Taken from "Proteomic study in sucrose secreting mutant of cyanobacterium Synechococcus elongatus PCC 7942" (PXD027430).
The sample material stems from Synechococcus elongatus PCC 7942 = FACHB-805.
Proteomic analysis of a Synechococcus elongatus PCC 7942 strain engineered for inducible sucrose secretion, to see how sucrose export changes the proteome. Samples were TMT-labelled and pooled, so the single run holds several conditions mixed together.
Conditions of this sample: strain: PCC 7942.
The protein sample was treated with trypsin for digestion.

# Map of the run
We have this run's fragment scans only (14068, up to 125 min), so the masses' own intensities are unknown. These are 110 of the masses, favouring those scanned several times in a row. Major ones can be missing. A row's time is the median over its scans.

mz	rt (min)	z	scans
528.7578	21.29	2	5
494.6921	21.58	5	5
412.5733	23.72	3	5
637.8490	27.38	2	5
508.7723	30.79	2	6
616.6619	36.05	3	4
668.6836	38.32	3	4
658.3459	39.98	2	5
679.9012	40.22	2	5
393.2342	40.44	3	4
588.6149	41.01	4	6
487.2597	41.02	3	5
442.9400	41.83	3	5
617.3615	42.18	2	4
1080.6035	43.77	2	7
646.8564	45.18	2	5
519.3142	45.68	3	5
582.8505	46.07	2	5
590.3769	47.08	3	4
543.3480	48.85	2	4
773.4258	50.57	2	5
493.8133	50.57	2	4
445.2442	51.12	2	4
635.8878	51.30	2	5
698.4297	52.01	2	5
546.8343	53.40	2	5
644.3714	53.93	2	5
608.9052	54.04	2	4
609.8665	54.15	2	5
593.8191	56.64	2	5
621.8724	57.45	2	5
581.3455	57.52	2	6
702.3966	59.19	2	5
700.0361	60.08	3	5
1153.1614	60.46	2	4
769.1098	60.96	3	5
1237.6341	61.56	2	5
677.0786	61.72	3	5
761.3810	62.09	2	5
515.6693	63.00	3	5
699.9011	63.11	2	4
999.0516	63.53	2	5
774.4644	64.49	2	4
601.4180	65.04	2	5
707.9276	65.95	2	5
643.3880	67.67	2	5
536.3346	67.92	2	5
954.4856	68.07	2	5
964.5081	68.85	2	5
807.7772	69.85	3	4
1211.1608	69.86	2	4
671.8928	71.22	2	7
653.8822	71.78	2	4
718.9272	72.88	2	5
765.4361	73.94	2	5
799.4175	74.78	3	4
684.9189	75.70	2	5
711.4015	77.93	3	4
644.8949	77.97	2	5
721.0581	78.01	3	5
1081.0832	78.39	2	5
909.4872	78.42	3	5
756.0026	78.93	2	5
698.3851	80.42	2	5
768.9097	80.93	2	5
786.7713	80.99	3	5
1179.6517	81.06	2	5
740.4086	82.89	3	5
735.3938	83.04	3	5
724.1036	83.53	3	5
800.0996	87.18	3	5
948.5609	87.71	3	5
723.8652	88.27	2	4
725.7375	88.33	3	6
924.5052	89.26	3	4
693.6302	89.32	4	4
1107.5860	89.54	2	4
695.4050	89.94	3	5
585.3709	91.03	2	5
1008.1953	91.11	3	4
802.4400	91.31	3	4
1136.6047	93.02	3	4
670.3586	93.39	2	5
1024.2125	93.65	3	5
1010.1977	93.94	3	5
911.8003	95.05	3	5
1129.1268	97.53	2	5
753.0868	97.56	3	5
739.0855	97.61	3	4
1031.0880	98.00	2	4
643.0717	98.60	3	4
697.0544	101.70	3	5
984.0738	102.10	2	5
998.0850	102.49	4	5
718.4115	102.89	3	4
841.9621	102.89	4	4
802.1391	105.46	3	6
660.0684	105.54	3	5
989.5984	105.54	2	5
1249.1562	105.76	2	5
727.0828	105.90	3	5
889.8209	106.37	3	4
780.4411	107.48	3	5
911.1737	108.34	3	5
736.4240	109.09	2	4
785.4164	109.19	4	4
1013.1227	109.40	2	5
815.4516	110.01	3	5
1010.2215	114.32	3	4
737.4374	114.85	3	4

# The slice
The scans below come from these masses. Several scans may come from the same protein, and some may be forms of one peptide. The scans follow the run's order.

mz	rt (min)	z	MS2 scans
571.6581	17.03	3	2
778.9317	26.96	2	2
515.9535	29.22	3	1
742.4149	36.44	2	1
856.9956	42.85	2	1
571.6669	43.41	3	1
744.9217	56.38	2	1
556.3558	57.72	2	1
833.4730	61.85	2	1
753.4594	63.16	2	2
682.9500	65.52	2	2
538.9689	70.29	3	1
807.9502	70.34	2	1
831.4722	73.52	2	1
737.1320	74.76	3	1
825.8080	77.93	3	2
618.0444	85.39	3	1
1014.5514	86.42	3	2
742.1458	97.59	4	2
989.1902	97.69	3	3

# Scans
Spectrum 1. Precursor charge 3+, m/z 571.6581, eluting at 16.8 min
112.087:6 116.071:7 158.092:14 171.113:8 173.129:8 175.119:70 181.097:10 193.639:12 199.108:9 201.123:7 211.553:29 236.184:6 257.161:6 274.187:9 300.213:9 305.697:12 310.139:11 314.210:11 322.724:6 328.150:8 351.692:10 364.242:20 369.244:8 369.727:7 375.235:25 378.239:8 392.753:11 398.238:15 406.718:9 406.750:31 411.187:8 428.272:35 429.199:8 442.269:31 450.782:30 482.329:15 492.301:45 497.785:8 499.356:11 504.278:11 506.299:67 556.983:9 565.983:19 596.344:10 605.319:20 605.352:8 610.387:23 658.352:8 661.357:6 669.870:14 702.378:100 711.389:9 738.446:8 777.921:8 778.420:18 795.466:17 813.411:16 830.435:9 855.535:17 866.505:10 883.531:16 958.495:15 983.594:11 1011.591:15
Top hit: [+229.1629]-RLQQGAQPTETVR
Probability: 99%
Assignments: 112.087 is immonium R-NH3; 158.092 is y_1-NH3; 171.113 is int PT-CO; 173.129 is int TV-CO; 175.119 is y_1; 181.097 is int PT-H2O; 193.639 is b_1++; 199.108 is int PT; 201.123 is int TV; 257.161 is y_2-NH3; 274.187 is y_2; 305.697 is b_3-NH3++; 310.139 is int PTE-H2O; 314.210 is b_3++; 328.150 is int PTE; 351.692 is y_6++; 369.727 is b_4-NH3++; 375.235 is y_3; 378.239 is b_4++; 398.238 is b_5-NH3++; 406.718 is y_7-H2O++; 406.750 is b_5++; 429.199 is int PTET; 442.269 is b_6++; 482.329 is b_2-NH3; 497.785 is b_7-NH3++; 499.356 is b_2; 504.278 is y_4; 506.299 is b_7++; 565.983 is p-NH3+++; 596.344 is b_9-H2O++; 605.319 is y_5; 605.352 is b_9++; 610.387 is b_3-NH3; 661.357 is b_10-NH3++; 669.870 is b_10++; 702.378 is y_6; 711.389 is b_11-H2O++; 738.446 is b_4-NH3; 795.466 is b_5-NH3; 813.411 is y_7-NH3; 830.435 is y_7; 855.535 is a_6; 866.505 is b_6-NH3; 883.531 is b_6; 958.495 is y_9; 983.594 is a_7; 1011.591 is b_7

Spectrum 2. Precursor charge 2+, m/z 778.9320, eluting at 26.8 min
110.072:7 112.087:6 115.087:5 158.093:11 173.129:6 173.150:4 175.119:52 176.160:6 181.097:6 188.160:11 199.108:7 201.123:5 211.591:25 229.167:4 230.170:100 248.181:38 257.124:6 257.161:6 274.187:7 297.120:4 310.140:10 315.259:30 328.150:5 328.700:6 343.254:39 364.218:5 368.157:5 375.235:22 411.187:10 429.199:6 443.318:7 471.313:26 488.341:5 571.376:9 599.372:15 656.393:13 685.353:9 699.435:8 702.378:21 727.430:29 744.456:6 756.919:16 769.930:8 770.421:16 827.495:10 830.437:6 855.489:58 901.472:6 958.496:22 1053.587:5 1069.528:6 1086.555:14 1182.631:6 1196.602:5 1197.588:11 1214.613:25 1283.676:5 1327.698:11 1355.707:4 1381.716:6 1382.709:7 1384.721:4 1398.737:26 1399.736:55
Compared with scan 1, the neutral mass is about 156.10 Da lighter. Recurring here: that scan's y_1, y_2, y_3, y_6, y_7 and y_9. Moved by the same mass: that scan's b_2 to 343.254 (b_1 here), b_6 to 727.430 (b_5 here), b_7 to 855.489 (b_6 here).
Top hit: [+229.1629]-LQQGAQPTETVR
Probability: 99%
Assignments: 112.087 is immonium R-NH3; 158.093 is y_1-NH3; 173.129 is int TV-CO; 175.119 is y_1; 181.097 is int PT-H2O; 199.108 is int PT; 201.123 is int TV; 230.170 is cleaved tag; 257.124 is int QQ; 257.161 is y_2-NH3; 274.187 is y_2; 310.140 is int PTE-H2O; 315.259 is a_1; 328.150 is int PTE; 343.254 is b_1; 375.235 is y_3; 429.199 is int PTET; 443.318 is a_2; 471.313 is b_2; 571.376 is a_3; 599.372 is b_3; 656.393 is b_4; 685.353 is y_6-NH3; 699.435 is a_5; 702.378 is y_6; 727.430 is b_5; 769.930 is p-H2O++; 770.421 is p-NH3++; 827.495 is a_6; 830.437 is y_7; 855.489 is b_6; 901.472 is y_8; 958.496 is y_9; 1053.587 is b_8; 1069.528 is y_10-NH3; 1086.555 is y_10; 1182.631 is b_9; 1196.602 is y_11-H2O; 1197.588 is y_11-NH3; 1214.613 is y_11; 1283.676 is b_10

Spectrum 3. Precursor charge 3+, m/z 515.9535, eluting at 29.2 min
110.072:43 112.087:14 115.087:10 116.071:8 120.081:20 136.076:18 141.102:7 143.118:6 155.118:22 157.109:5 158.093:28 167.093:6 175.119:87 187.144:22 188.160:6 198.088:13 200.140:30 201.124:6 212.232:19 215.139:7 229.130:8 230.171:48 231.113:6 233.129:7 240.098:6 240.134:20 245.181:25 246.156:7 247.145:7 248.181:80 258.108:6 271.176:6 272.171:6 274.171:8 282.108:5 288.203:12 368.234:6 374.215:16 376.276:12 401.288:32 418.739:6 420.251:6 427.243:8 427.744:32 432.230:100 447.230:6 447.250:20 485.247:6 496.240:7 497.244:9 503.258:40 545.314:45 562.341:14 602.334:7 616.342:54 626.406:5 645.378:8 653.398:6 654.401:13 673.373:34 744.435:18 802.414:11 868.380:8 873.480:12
Top hit: [+229.1629]-ERASEVANATLR
Probability: 90%
Assignments: 112.087 is immonium R-NH3; 157.109 is y_1-H2O; 158.093 is y_1-NH3; 175.119 is y_1; 230.171 is cleaved tag; 271.176 is y_2-NH3; 288.203 is y_2; 744.435 is y_7; 802.414 is b_5; 873.480 is y_8

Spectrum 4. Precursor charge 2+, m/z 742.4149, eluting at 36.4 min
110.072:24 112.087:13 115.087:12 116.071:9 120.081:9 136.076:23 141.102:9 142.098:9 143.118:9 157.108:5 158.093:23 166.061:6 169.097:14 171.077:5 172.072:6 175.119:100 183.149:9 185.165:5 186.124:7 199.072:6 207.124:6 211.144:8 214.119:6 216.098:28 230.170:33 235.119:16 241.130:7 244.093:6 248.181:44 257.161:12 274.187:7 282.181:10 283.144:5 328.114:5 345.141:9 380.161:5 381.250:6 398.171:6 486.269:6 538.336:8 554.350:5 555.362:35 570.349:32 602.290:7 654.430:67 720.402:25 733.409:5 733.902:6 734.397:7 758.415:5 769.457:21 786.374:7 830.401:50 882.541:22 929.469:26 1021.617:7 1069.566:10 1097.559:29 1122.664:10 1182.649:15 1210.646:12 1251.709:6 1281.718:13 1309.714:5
Top hit: TNETRLDVPAIVR
Probability: 99%
Assignments: 112.087 is immonium R-NH3; 141.102 is int PA-CO; 157.108 is y_1-H2O; 158.093 is y_1-NH3; 169.097 is int PA; 175.119 is y_1; 199.072 is b_2-NH3; 216.098 is b_2; 244.093 is int NE; 257.161 is y_2-NH3; 274.187 is y_2; 282.181 is int PAI; 328.114 is b_3-NH3; 345.141 is b_3; 381.250 is int VPAI; 486.269 is int TRLD; 538.336 is y_5-NH3; 555.362 is y_5; 570.349 is y_10++; 602.290 is b_5; 654.430 is y_6; 733.409 is p-H2O++; 733.902 is p-NH3++; 734.397 is p-NH3++ isotope; 769.457 is y_7; 830.401 is b_7; 882.541 is y_8; 929.469 is b_8; 1021.617 is y_9-NH3; 1069.566 is a_10; 1097.559 is b_10; 1122.664 is y_10-NH3; 1182.649 is a_11; 1210.646 is b_11; 1251.709 is y_11-NH3; 1281.718 is a_12; 1309.714 is b_12

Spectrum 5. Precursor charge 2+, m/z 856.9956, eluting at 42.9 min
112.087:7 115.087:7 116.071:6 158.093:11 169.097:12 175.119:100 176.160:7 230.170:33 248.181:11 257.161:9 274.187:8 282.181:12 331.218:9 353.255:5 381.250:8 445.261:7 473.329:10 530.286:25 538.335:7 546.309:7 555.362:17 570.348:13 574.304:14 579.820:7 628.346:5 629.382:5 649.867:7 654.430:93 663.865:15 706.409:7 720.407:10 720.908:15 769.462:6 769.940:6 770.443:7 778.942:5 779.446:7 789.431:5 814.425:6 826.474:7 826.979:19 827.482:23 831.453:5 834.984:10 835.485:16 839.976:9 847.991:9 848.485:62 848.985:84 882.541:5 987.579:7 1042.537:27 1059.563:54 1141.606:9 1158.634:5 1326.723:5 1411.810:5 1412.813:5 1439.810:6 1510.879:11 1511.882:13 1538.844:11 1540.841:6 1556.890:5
Against scan 4, this peptide measures about 229.16 Da heavier. Shared peaks include scan 4's y_1, y_2, y_5, y_6, y_7, y_8 and y_10++. Shifted by that mass: that scan's b_2 to 445.261, b_3 to 574.304, b_5 to 831.453, b_7 to 1059.563, b_8 to 1158.634.
Top hit: [+229.1629]-TNETRLDVPAIVR
Probability: 99%
Assignments: 112.087 is immonium R-NH3; 158.093 is y_1-NH3; 169.097 is int PA; 175.119 is y_1; 230.170 is cleaved tag; 257.161 is y_2-NH3; 274.187 is y_2; 282.181 is int PAI; 331.218 is b_1; 381.250 is int VPAI; 445.261 is b_2; 530.286 is b_7++; 538.335 is y_5-NH3; 546.309 is a_3; 555.362 is y_5; 570.348 is y_10++; 574.304 is b_3; 579.820 is b_8++; 628.346 is b_9++; 654.430 is y_6; 663.865 is b_10++; 720.407 is b_11++; 720.908 is b_11++ isotope; 769.462 is y_7; 769.940 is b_12++; 770.443 is b_12++ isotope; 814.425 is b_5-NH3; 831.453 is b_5; 847.991 is p-H2O++; 848.485 is p-NH3++; 848.985 is p-NH3++ isotope; 882.541 is y_8; 1042.537 is b_7-NH3; 1059.563 is b_7; 1141.606 is b_8-NH3; 1158.634 is b_8; 1326.723 is b_10; 1411.810 is a_11; 1412.813 is a_11 isotope; 1439.810 is b_11

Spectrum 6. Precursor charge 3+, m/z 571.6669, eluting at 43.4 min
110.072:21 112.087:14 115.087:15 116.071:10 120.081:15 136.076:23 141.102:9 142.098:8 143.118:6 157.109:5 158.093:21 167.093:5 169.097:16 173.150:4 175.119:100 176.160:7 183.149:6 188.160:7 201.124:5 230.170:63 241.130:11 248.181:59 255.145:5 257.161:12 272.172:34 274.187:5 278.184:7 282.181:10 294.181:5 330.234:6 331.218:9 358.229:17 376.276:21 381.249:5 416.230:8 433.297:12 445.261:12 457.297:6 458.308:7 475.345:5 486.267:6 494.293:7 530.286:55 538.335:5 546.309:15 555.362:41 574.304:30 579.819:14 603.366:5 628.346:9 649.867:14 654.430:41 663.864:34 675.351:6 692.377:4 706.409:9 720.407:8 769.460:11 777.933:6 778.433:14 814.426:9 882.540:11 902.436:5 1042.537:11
Same neutral mass as scan 5, in a different charge state. Recurring here: scan 5's b_10++, b_11++, y_1, y_2, y_5, y_6, y_7 and y_8.
Top hit: [+229.1629]-TNETRLDVPAIVR
Probability: 99%
Assignments: 112.087 is immonium R-NH3; 141.102 is int PA-CO; 157.109 is y_1-H2O; 158.093 is y_1-NH3; 169.097 is int PA; 175.119 is y_1; 230.170 is cleaved tag; 257.161 is y_2-NH3; 274.187 is y_2; 278.184 is y_5++; 282.181 is int PAI; 331.218 is b_1; 381.249 is int VPAI; 416.230 is b_5++; 445.261 is b_2; 458.308 is y_4; 486.267 is int TRLD; 530.286 is b_7++; 538.335 is y_5-NH3; 546.309 is a_3; 555.362 is y_5; 574.304 is b_3; 579.819 is b_8++; 628.346 is b_9++; 654.430 is y_6; 663.864 is b_10++; 675.351 is b_4; 720.407 is b_11++; 769.460 is y_7; 814.426 is b_5-NH3; 882.540 is y_8; 1042.537 is b_7-NH3

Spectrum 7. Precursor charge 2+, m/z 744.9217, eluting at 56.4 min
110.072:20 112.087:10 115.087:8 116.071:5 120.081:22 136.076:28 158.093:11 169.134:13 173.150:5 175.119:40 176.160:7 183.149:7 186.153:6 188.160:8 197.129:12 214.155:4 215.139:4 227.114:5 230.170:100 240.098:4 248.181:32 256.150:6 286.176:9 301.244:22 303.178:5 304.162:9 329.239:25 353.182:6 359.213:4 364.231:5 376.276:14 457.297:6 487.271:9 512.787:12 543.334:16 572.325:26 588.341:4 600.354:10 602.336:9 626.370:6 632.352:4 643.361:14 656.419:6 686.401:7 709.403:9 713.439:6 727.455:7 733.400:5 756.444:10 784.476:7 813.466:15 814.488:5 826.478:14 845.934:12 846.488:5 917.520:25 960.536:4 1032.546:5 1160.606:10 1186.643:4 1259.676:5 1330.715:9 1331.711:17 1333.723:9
Top hit: [+229.1629]-VQDALGFSRPVA
Probability: 99%
Assignments: 112.087 is immonium R-NH3; 120.081 is immonium F; 230.170 is cleaved tag; 286.176 is y_3; 301.244 is a_1; 329.239 is b_1; 457.297 is b_2; 572.325 is b_3; 602.336 is b_9++; 643.361 is b_4; 733.400 is y_7; 756.444 is b_5; 813.466 is b_6; 846.488 is y_8; 917.520 is y_9; 960.536 is b_7; 1032.546 is y_10; 1160.606 is y_11; 1186.643 is b_9-NH3
Probably mixed in: [+229.1629]-VVDIASYNC[+57.0215]RPGEVIGVR (3+), giving 175.119 is y_1; 543.334 is b_3; 656.419 is b_4; 727.455 is b_5; 814.488 is b_6; 826.478 is y_8

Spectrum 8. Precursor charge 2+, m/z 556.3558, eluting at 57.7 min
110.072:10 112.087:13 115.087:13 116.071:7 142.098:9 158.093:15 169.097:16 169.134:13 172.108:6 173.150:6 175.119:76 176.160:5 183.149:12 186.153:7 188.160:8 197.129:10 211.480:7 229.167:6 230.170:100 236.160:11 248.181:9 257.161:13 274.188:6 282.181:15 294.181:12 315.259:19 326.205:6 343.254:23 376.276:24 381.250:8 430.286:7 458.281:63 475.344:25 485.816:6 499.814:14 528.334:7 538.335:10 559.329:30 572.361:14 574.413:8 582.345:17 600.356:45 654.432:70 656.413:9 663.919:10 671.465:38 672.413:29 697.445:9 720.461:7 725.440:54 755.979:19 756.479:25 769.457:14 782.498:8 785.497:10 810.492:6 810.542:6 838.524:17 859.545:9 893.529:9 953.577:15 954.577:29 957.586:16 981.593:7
Against scan 4, the neutral mass is about 372.12 Da lighter. Recurring here: scan 4's y_1, y_2, y_6 and y_7. Moved by the same mass: scan 4's b_7 to 458.281 (b_2 here), b_10 to 725.440 (b_5 here), b_11 to 838.524 (b_6 here).
Top hit: [+229.1629]-LDVPAIVR
Probability: 99%
Assignments: 112.087 is immonium R-NH3; 158.093 is y_1-NH3; 175.119 is y_1; 230.170 is cleaved tag; 257.161 is y_2-NH3; 274.188 is y_2; 282.181 is int PAI; 315.259 is a_1; 343.254 is b_1; 381.250 is int VPAI; 430.286 is a_2; 458.281 is b_2; 538.335 is y_5-NH3; 654.432 is y_6; 697.445 is a_5; 725.440 is b_5; 769.457 is y_7; 838.524 is b_6

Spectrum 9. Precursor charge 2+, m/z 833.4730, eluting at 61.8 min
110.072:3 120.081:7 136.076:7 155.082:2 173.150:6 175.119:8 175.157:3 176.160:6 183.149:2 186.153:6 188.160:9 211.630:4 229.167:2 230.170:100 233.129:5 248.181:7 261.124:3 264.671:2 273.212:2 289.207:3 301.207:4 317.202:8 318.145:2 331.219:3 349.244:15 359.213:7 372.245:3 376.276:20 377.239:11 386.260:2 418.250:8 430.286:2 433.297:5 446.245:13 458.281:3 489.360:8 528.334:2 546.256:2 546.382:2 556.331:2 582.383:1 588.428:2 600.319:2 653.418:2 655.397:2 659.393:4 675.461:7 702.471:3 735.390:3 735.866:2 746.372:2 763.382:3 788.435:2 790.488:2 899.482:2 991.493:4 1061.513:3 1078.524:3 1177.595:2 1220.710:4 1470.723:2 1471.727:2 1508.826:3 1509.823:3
Top hit: [+229.1629]-SEPGYLDSVLK[+229.1629]
Probability: 99%
Assignments: 136.076 is immonium Y; 230.170 is cleaved tag; 289.207 is a_1; 317.202 is b_1; 318.145 is int PGY; 376.276 is y_1; 418.250 is a_2; 446.245 is b_2; 489.360 is y_2; 546.256 is int PGYLD; 588.428 is y_3; 600.319 is b_4; 675.461 is y_4; 735.390 is a_5; 763.382 is b_5; 790.488 is y_5; 991.493 is b_7; 1078.524 is b_8; 1177.595 is b_9; 1220.710 is y_9

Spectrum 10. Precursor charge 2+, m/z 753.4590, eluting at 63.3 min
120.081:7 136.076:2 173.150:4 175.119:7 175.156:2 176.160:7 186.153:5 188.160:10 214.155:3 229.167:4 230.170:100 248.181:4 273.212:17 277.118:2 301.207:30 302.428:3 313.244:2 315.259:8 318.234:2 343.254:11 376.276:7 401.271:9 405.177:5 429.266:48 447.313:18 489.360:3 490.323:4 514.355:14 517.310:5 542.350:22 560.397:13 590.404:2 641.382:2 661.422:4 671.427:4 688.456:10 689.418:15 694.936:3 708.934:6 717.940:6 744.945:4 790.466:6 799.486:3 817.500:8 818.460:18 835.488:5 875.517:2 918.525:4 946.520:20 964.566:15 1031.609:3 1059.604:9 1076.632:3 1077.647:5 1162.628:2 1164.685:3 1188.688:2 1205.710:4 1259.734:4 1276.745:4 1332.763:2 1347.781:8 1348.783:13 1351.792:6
Top hit: [+229.1629]-AQIFEQLK[+229.1629]A
Probability: 99%
Assignments: 120.081 is immonium F; 230.170 is cleaved tag; 273.212 is a_1; 277.118 is int FE; 301.207 is b_1; 401.271 is a_2; 405.177 is int FEQ; 429.266 is b_2; 447.313 is y_2; 514.355 is a_3; 542.350 is b_3; 560.397 is y_3; 661.422 is a_4; 671.427 is y_4-NH3; 688.456 is y_4; 689.418 is b_4; 708.934 is b_8++; 744.945 is p-NH3++; 790.466 is a_5; 799.486 is y_5-H2O; 817.500 is y_5; 818.460 is b_5; 918.525 is a_6; 946.520 is b_6; 964.566 is y_6; 1031.609 is a_7; 1059.604 is b_7; 1077.647 is y_7; 1188.688 is y_8-NH3; 1205.710 is y_8

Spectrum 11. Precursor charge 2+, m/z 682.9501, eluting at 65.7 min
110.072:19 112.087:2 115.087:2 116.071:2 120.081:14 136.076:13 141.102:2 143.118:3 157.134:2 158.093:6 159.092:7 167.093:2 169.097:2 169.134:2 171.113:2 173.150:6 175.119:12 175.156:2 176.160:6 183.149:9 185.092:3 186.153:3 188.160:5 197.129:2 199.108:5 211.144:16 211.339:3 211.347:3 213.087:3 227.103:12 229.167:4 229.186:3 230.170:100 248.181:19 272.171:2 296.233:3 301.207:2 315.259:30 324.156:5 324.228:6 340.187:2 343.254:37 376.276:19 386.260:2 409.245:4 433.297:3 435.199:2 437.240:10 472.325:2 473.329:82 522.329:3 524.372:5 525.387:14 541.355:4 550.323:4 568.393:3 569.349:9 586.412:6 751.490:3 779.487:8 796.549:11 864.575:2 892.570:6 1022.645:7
Top hit: [+229.1629]-LPEPLIPK[+229.1629]
Probability: 99%
Assignments: 230.170 is cleaved tag; 315.259 is a_1; 324.156 is int PEP; 324.228 is int PLI; 340.187 is int EPL; 343.254 is b_1; 376.276 is y_1; 437.240 is int PEPL; 473.329 is y_2; 541.355 is a_3; 550.323 is int PEPLI; 569.349 is b_3; 586.412 is y_3; 751.490 is a_5; 779.487 is b_5; 796.549 is y_5; 864.575 is a_6; 892.570 is b_6; 1022.645 is y_7

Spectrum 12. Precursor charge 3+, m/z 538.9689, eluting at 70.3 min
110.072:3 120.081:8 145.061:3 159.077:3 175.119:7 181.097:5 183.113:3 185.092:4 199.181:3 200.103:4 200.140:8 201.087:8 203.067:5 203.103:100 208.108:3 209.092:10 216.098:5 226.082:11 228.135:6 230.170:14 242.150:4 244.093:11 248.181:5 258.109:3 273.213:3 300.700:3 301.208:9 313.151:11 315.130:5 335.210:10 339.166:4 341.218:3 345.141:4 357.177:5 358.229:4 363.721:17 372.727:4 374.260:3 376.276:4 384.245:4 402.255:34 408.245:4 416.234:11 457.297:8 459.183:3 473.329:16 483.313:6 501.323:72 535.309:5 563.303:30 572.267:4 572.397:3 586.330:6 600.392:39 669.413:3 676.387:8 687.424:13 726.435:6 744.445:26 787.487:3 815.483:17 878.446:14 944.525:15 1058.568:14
Top hit: [+229.1629]-ATVVSGAENLIQPS
Probability: 99%
Assignments: 145.061 is int SG; 185.092 is y_2-H2O; 200.140 is int NL-CO; 201.087 is int AE; 203.103 is y_2; 216.098 is int SGA; 226.082 is int EN-H2O; 228.135 is int NL; 230.170 is cleaved tag; 242.150 is int IQ; 244.093 is int EN; 258.109 is int GAE; 273.213 is a_1; 301.208 is b_1; 313.151 is y_3-H2O; 315.130 is int AEN; 339.166 is int ENL-H2O; 341.218 is int NLI; 345.141 is int SGAE; 357.177 is int ENL; 374.260 is a_2; 384.245 is b_2-H2O; 402.255 is b_2; 473.329 is a_3; 483.313 is b_3-H2O; 501.323 is b_3; 572.397 is a_4; 600.392 is b_4; 669.413 is b_5-H2O; 687.424 is b_5; 726.435 is b_6-H2O; 744.445 is b_6; 787.487 is a_7; 815.483 is b_7; 944.525 is b_8; 1058.568 is b_9

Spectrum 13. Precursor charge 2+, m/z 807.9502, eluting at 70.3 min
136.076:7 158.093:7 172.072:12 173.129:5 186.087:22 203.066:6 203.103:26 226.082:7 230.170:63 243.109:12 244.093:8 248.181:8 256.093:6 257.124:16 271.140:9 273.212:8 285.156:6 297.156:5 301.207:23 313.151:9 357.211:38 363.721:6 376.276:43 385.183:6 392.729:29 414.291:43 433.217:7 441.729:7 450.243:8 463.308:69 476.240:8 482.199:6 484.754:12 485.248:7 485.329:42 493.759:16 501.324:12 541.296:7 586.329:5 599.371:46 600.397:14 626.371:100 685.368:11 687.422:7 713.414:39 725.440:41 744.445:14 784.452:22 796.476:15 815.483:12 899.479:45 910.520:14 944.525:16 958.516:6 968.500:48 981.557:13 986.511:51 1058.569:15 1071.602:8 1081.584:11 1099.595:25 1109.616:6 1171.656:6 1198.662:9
Same neutral mass as scan 12, in a different charge state and at about the same time. The peaks in common include scan 12's b_3, b_4, b_5, b_6, b_7, b_8, b_9 and y_2.
Top hit: [+229.1629]-ATVVSGAENLIQPS
Probability: 90%
Assignments: 203.103 is y_2; 230.170 is cleaved tag; 273.212 is a_1; 301.207 is b_1; 313.151 is y_3-H2O; 501.324 is b_3; 600.397 is b_4; 687.422 is b_5; 744.445 is b_6; 815.483 is b_7; 944.525 is b_8; 1058.569 is b_9; 1171.656 is b_10
Probably mixed in: [+229.1629]-ALANNADSLVNGAANAVYSK[+229.1629] (3+), giving 376.276 is y_1; 414.291 is b_2; 463.308 is y_2; 485.329 is b_3; 599.371 is b_4; 626.371 is y_3; 713.414 is b_5; 725.440 is y_4; 784.452 is b_6; 796.476 is y_5; 899.479 is b_7; 910.520 is y_6; 981.557 is y_7; 986.511 is b_8; 1099.595 is b_9; 1109.616 is y_9; 1198.662 is b_10

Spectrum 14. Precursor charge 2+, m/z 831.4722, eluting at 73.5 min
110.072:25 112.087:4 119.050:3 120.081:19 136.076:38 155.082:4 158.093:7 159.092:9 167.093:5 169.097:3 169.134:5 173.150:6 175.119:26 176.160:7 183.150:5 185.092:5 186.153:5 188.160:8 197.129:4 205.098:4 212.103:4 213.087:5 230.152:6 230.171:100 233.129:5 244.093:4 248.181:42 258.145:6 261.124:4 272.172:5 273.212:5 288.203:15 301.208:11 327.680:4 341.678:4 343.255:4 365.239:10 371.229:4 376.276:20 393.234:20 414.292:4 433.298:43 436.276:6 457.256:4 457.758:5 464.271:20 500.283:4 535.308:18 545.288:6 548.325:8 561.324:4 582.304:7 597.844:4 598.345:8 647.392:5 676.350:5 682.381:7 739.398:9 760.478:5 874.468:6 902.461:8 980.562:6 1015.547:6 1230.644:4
Top hit: [+229.1629]-YAAFGYLVDGK[+229.1629]
Probability: 99%
Assignments: 120.081 is immonium F; 136.076 is immonium Y; 230.171 is cleaved tag; 365.239 is a_1; 376.276 is y_1; 393.234 is b_1; 433.298 is y_2; 436.276 is a_2; 464.271 is b_2; 535.308 is b_3; 548.325 is y_3; 647.392 is y_4; 682.381 is b_4; 739.398 is b_5; 760.478 is y_5; 874.468 is a_6; 902.461 is b_6; 980.562 is y_7; 1015.547 is b_7

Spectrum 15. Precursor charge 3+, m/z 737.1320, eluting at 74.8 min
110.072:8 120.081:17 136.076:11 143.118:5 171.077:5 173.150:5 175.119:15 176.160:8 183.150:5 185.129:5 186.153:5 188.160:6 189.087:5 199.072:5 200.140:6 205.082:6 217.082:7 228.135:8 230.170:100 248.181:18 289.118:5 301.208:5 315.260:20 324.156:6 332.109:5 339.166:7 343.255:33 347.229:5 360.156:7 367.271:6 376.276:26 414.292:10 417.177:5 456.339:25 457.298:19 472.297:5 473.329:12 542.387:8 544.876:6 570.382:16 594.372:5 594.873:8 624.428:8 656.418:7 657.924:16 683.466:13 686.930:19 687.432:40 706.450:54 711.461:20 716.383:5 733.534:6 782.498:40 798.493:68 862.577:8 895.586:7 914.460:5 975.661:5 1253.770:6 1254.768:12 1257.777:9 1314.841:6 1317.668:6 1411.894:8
Top hit: [+229.1629]-INLLDPPELIEK[+229.1629]K[+229.1629]
Probability: 99%
Assignments: 230.170 is cleaved tag; 315.260 is a_1; 324.156 is int PPE; 343.255 is b_1; 367.271 is y_2++; 376.276 is y_1; 457.298 is b_2; 542.387 is a_3; 544.876 is y_5++; 570.382 is b_3; 657.924 is y_7++; 683.466 is b_4; 706.450 is y_8++; 733.534 is y_2; 798.493 is b_5; 862.577 is y_3; 975.661 is y_4; 1314.841 is y_7; 1411.894 is y_8

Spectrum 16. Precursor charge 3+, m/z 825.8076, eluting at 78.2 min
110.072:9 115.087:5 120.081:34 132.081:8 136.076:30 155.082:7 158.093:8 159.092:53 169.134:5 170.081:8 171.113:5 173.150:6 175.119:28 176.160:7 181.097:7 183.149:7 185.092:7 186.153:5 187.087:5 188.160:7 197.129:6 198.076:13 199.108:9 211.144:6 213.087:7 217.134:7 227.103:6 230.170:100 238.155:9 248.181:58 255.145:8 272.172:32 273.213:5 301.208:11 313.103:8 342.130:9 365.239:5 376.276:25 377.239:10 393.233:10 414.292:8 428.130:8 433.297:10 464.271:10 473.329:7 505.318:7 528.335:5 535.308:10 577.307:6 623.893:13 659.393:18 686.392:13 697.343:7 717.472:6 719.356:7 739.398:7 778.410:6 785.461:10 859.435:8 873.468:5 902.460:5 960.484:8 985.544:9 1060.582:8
Compared with scan 14, the neutral mass is about 813.47 Da heavier. The peaks in common include scan 14's b_1, b_2, b_3, b_5, b_6 and y_1.
Top hit: [+229.1629]-YAAFGYLVDGK[+229.1629]DVLEK[+229.1629]
Probability: 99%
Assignments: 120.081 is immonium F; 136.076 is immonium Y; 230.170 is cleaved tag; 365.239 is a_1; 376.276 is y_1; 393.233 is b_1; 464.271 is b_2; 505.318 is y_2; 535.308 is b_3; 623.893 is y_7++; 717.472 is y_4; 739.398 is b_5; 902.460 is b_6

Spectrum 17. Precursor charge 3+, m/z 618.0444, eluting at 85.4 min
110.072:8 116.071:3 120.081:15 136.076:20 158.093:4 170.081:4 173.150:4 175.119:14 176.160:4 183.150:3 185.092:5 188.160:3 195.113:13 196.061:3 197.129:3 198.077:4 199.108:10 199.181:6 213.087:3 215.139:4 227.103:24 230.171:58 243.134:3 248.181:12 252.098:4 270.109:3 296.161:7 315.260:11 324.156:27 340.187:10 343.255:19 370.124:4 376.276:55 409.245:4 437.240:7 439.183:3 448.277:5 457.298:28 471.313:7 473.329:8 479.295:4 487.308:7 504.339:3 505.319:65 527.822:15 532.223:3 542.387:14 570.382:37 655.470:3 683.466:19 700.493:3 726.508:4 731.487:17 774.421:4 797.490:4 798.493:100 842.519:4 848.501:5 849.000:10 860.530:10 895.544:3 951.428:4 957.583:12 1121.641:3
Relative to scan 15, this peptide measures about 357.26 Da lighter. The peaks in common include scan 15's b_1, b_2, b_3, b_4, b_5 and y_1. Shifted by that mass, divided by the ion's charge: scan 15's y_3 to 505.319 (y_2 here), y_7 to 957.583 (y_6 here), y_7++ to 479.295 (y_6++ here), y_8++ to 527.822 (y_7++ here).
Top hit: [+229.1629]-INLLDPPELIEK[+229.1629]
Probability: 99%
Assignments: 185.092 is int DP-CO; 195.113 is int PP; 199.108 is int PE-CO; 213.087 is int DP; 215.139 is int EL-CO; 227.103 is int PE; 230.171 is cleaved tag; 243.134 is int EL; 315.260 is a_1; 324.156 is int PPE; 340.187 is int PEL; 343.255 is b_1; 376.276 is y_1; 437.240 is int PPEL; 439.183 is int DPPE; 457.298 is b_2; 479.295 is y_6++; 487.308 is y_2-H2O; 505.319 is y_2; 527.822 is y_7++; 542.387 is a_3; 570.382 is b_3; 655.470 is a_4; 683.466 is b_4; 731.487 is y_4; 798.493 is b_5; 842.519 is y_5-H2O; 860.530 is y_5; 895.544 is b_6; 957.583 is y_6; 1121.641 is b_8

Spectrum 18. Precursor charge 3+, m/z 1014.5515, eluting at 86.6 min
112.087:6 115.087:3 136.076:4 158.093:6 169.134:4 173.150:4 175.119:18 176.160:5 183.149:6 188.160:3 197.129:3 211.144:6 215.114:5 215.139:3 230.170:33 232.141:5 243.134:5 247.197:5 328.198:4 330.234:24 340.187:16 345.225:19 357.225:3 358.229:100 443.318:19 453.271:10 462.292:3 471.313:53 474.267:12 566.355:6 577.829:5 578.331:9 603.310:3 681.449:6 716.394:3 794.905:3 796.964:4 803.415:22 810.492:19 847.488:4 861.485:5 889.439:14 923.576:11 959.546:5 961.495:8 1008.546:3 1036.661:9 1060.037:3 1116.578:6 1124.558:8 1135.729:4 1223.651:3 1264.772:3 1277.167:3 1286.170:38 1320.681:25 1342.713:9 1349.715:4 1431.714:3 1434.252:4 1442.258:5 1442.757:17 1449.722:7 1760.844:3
Top hit: [+229.1629]-QIPLEILVEGDREPVYGSTLEELGR
Probability: 99%
Assignments: 112.087 is immonium R-NH3; 136.076 is immonium Y; 158.093 is y_1-NH3; 169.134 is int PV-CO; 175.119 is y_1; 183.149 is int IP-CO; 197.129 is int PV; 211.144 is int IP; 215.114 is y_2-NH3; 215.139 is int TL; 230.170 is cleaved tag; 232.141 is y_2; 243.134 is int LE; 328.198 is y_3-NH3; 330.234 is a_1; 340.187 is int PLE; 345.225 is y_3; 358.229 is b_1; 443.318 is a_2; 453.271 is int IPLE; 471.313 is b_2; 474.267 is y_4; 566.355 is int PLEIL; 603.310 is y_5; 681.449 is b_4; 716.394 is y_6; 794.905 is y_14-NH3++; 796.964 is b_12++; 803.415 is y_14++; 810.492 is b_5; 861.485 is b_13++; 889.439 is y_16++; 923.576 is b_6; 959.546 is b_15++; 961.495 is y_9; 1008.546 is p-H2O+++; 1036.661 is b_7; 1060.037 is y_19++; 1116.578 is y_20++; 1124.558 is y_10; 1135.729 is b_8; 1264.772 is b_9; 1277.167 is y_23-H2O++; 1286.170 is y_23++; 1320.681 is y_12; 1342.713 is y_24++; 1431.714 is y_13-H2O; 1449.722 is y_13; 1760.844 is y_16-NH3

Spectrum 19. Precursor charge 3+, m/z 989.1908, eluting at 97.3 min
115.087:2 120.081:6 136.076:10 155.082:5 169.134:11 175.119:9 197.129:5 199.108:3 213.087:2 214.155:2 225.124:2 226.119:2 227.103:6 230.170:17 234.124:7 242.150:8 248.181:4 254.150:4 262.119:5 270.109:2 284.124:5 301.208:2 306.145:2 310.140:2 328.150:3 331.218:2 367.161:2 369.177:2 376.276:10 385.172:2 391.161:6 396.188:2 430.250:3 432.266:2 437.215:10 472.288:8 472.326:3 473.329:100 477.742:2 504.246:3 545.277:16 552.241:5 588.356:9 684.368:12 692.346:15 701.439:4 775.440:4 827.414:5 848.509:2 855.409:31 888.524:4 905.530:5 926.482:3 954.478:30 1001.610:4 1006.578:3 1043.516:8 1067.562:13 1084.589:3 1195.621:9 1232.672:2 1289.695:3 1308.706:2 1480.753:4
Top hit: [+229.1629]-AEDFYVLQIGDPVGPETGFIDPK[+229.1629]
Probability: 99%
Assignments: 120.081 is immonium F; 136.076 is immonium Y; 155.082 is int GP; 169.134 is int PV-CO; 197.129 is int PV; 199.108 is int PE-CO; 213.087 is int DP; 214.155 is int LQ-CO; 227.103 is int PE; 230.170 is cleaved tag; 242.150 is int LQ; 254.150 is int PVG; 270.109 is int GDP; 284.124 is int GPE; 301.208 is b_1; 306.145 is int TGF; 310.140 is int PET-H2O; 328.150 is int PET; 369.177 is int GDPV; 376.276 is y_1; 385.172 is int GPET; 430.250 is b_2; 473.329 is y_2; 545.277 is b_3; 588.356 is y_3; 692.346 is b_4; 701.439 is y_4; 827.414 is a_5; 848.509 is y_5; 855.409 is b_5; 905.530 is y_6; 926.482 is a_6; 954.478 is b_6; 1006.578 is y_7; 1067.562 is b_7; 1195.621 is b_8; 1232.672 is y_9; 1289.695 is y_10; 1308.706 is b_9; 1480.753 is b_11

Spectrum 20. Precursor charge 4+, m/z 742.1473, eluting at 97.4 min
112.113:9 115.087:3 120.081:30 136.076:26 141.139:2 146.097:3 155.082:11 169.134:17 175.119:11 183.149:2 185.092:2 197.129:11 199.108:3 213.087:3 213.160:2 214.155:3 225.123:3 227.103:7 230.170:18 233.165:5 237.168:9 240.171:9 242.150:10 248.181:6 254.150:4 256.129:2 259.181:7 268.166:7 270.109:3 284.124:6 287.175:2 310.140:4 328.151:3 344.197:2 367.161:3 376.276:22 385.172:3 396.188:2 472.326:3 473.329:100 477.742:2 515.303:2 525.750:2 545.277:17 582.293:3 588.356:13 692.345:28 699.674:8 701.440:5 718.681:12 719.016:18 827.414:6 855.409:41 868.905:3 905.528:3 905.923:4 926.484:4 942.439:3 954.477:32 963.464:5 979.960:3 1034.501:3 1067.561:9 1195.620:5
Same neutral mass as scan 19, at another charge and at about the same time. Recurring here: that scan's b_6, b_7, b_8, y_1, y_2, y_3, y_4 and y_6.
Top hit: [+229.1629]-AEDFYVLQIGDPVGPETGFIDPK[+229.1629]
Probability: 99%
Assignments: 120.081 is immonium F; 136.076 is immonium Y; 155.082 is int GP; 169.134 is int PV-CO; 185.092 is int DP-CO; 197.129 is int PV; 199.108 is int PE-CO; 213.087 is int DP; 213.160 is int VL; 214.155 is int LQ-CO; 227.103 is int PE; 230.170 is cleaved tag; 237.168 is y_2++; 242.150 is int LQ; 254.150 is int PVG; 270.109 is int GDP; 284.124 is int GPE; 310.140 is int PET-H2O; 328.151 is int PET; 376.276 is y_1; 385.172 is int GPET; 473.329 is y_2; 545.277 is b_3; 588.356 is y_3; 692.345 is b_4; 701.440 is y_4; 827.414 is a_5; 855.409 is b_5; 905.528 is y_6; 926.484 is a_6; 954.477 is b_6; 1067.561 is b_7; 1195.620 is b_8

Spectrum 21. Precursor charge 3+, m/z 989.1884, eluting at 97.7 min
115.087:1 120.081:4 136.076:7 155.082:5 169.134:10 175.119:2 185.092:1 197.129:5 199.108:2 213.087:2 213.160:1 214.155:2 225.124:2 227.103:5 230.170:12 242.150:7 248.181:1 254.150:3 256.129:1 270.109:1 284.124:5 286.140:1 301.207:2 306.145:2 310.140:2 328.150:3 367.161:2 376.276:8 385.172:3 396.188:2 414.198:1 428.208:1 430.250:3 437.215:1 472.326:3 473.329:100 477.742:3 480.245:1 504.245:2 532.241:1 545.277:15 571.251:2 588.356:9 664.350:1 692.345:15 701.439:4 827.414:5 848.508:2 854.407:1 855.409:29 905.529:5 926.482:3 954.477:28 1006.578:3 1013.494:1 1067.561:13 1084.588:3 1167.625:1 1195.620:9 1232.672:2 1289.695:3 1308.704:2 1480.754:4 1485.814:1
The same precursor as scan 19 and at about the same time. The peaks in common include that scan's y_2, y_3, y_4, y_5, y_6, y_7, y_9 and y_10.
Top hit: [+229.1629]-AEDFYVLQIGDPVGPETGFIDPK[+229.1629]
Probability: 99%
Assignments: 120.081 is immonium F; 136.076 is immonium Y; 155.082 is int GP; 169.134 is int PV-CO; 185.092 is int DP-CO; 197.129 is int PV; 199.108 is int PE-CO; 213.087 is int DP; 213.160 is int VL; 214.155 is int LQ-CO; 227.103 is int PE; 230.170 is cleaved tag; 242.150 is int LQ; 254.150 is int PVG; 270.109 is int GDP; 284.124 is int GPE; 286.140 is int IGD; 301.207 is b_1; 306.145 is int TGF; 310.140 is int PET-H2O; 328.150 is int PET; 376.276 is y_1; 385.172 is int GPET; 414.198 is int QIGD; 430.250 is b_2; 473.329 is y_2; 480.245 is int PVGPE; 532.241 is int PETGF; 545.277 is b_3; 588.356 is y_3; 664.350 is a_4; 692.345 is b_4; 701.439 is y_4; 827.414 is a_5; 848.508 is y_5; 855.409 is b_5; 905.529 is y_6; 926.482 is a_6; 954.477 is b_6; 1006.578 is y_7; 1067.561 is b_7; 1167.625 is a_8; 1195.620 is b_8; 1232.672 is y_9; 1289.695 is y_10; 1308.704 is b_9; 1480.754 is b_11; 1485.814 is y_12

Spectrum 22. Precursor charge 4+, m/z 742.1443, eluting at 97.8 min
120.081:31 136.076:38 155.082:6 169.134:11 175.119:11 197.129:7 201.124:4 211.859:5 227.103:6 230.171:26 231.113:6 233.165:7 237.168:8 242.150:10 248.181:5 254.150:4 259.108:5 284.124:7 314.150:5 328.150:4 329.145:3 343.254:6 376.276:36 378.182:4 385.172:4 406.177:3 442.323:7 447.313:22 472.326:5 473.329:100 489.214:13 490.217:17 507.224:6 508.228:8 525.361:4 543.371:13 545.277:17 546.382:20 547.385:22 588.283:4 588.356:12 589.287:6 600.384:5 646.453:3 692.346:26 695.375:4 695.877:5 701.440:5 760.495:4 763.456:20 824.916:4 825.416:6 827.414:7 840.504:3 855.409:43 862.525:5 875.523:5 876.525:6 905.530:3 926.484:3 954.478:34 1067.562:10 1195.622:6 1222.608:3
The same neutral mass as scan 19, in a different charge state and at about the same time. The peaks in common include scan 19's b_6, b_7, b_8, y_1, y_2, y_3, y_4 and y_6.
Top hit: [+229.1629]-AEDFYVLQIGDPVGPETGFIDPK[+229.1629]
Probability: 99%
Assignments: 120.081 is immonium F; 136.076 is immonium Y; 155.082 is int GP; 169.134 is int PV-CO; 197.129 is int PV; 227.103 is int PE; 230.171 is cleaved tag; 237.168 is y_2++; 242.150 is int LQ; 254.150 is int PVG; 284.124 is int GPE; 328.150 is int PET; 376.276 is y_1; 385.172 is int GPET; 473.329 is y_2; 545.277 is b_3; 588.356 is y_3; 692.346 is b_4; 701.440 is y_4; 827.414 is a_5; 855.409 is b_5; 905.530 is y_6; 926.484 is a_6; 954.478 is b_6; 1067.562 is b_7; 1195.622 is b_8

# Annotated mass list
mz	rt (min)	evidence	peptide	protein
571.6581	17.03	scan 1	[+229.1629]-RLQQGAQPTETVR	rpsP
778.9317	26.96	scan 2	[+229.1629]-LQQGAQPTETVR	rpsP
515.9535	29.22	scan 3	[+229.1629]-ERASEVANATLR	trpS
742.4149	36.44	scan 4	TNETRLDVPAIVR	rpsP
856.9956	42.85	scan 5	[+229.1629]-TNETRLDVPAIVR	rpsP
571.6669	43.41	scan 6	[+229.1629]-TNETRLDVPAIVR	rpsP
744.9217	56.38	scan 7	[+229.1629]-VQDALGFSRPVA	trpS
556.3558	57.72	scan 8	[+229.1629]-LDVPAIVR	rpsP
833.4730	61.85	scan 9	[+229.1629]-SEPGYLDSVLK[+229.1629]	trpS
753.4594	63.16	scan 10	[+229.1629]-AQIFEQLK[+229.1629]A	rpsP
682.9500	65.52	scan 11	[+229.1629]-LPEPLIPK[+229.1629]	trpS
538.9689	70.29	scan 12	[+229.1629]-ATVVSGAENLIQPS	peptidylprolyl isomerase (Q54759)
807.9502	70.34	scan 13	[+229.1629]-ATVVSGAENLIQPS	peptidylprolyl isomerase (Q54759)
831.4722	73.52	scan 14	[+229.1629]-YAAFGYLVDGK[+229.1629]	peptidylprolyl isomerase (Q54759)
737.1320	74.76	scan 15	[+229.1629]-INLLDPPELIEK[+229.1629]K[+229.1629]	trpS
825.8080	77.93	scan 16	[+229.1629]-YAAFGYLVDGK[+229.1629]DVLEK[+229.1629]	peptidylprolyl isomerase (Q54759)
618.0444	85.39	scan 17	[+229.1629]-INLLDPPELIEK[+229.1629]	trpS
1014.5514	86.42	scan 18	[+229.1629]-QIPLEILVEGDREPVYGSTLEELGR	peptidylprolyl isomerase (Q54759)
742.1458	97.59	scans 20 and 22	[+229.1629]-AEDFYVLQIGDPVGPETGFIDPK[+229.1629]	peptidylprolyl isomerase (Q54759)
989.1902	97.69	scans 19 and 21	[+229.1629]-AEDFYVLQIGDPVGPETGFIDPK[+229.1629]	peptidylprolyl isomerase (Q54759)

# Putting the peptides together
- Scans 1, 2, 4, 5, 6, 8 and 10: 5 peptides of Small ribosomal subunit protein bS16 (rpsP, Q31MB7). These scans cover residues 43-68 and 74-82 of its 82 residues.
- Scans 3, 7, 9, 11, 15 and 17: 6 peptides of Tryptophan--tRNA ligase (trpS, Q31NN1). These scans cover residues 196-203, 229-241, 317-327, 331-342 and 344-355 of its 355 residues.
- Scans 12, 13, 14, 16, 18, 19, 20, 21 and 22: 5 peptides of peptidylprolyl isomerase (Q54759). These scans cover residues 234-256, 262-286, 338-353 and 363-376 of its 376 residues.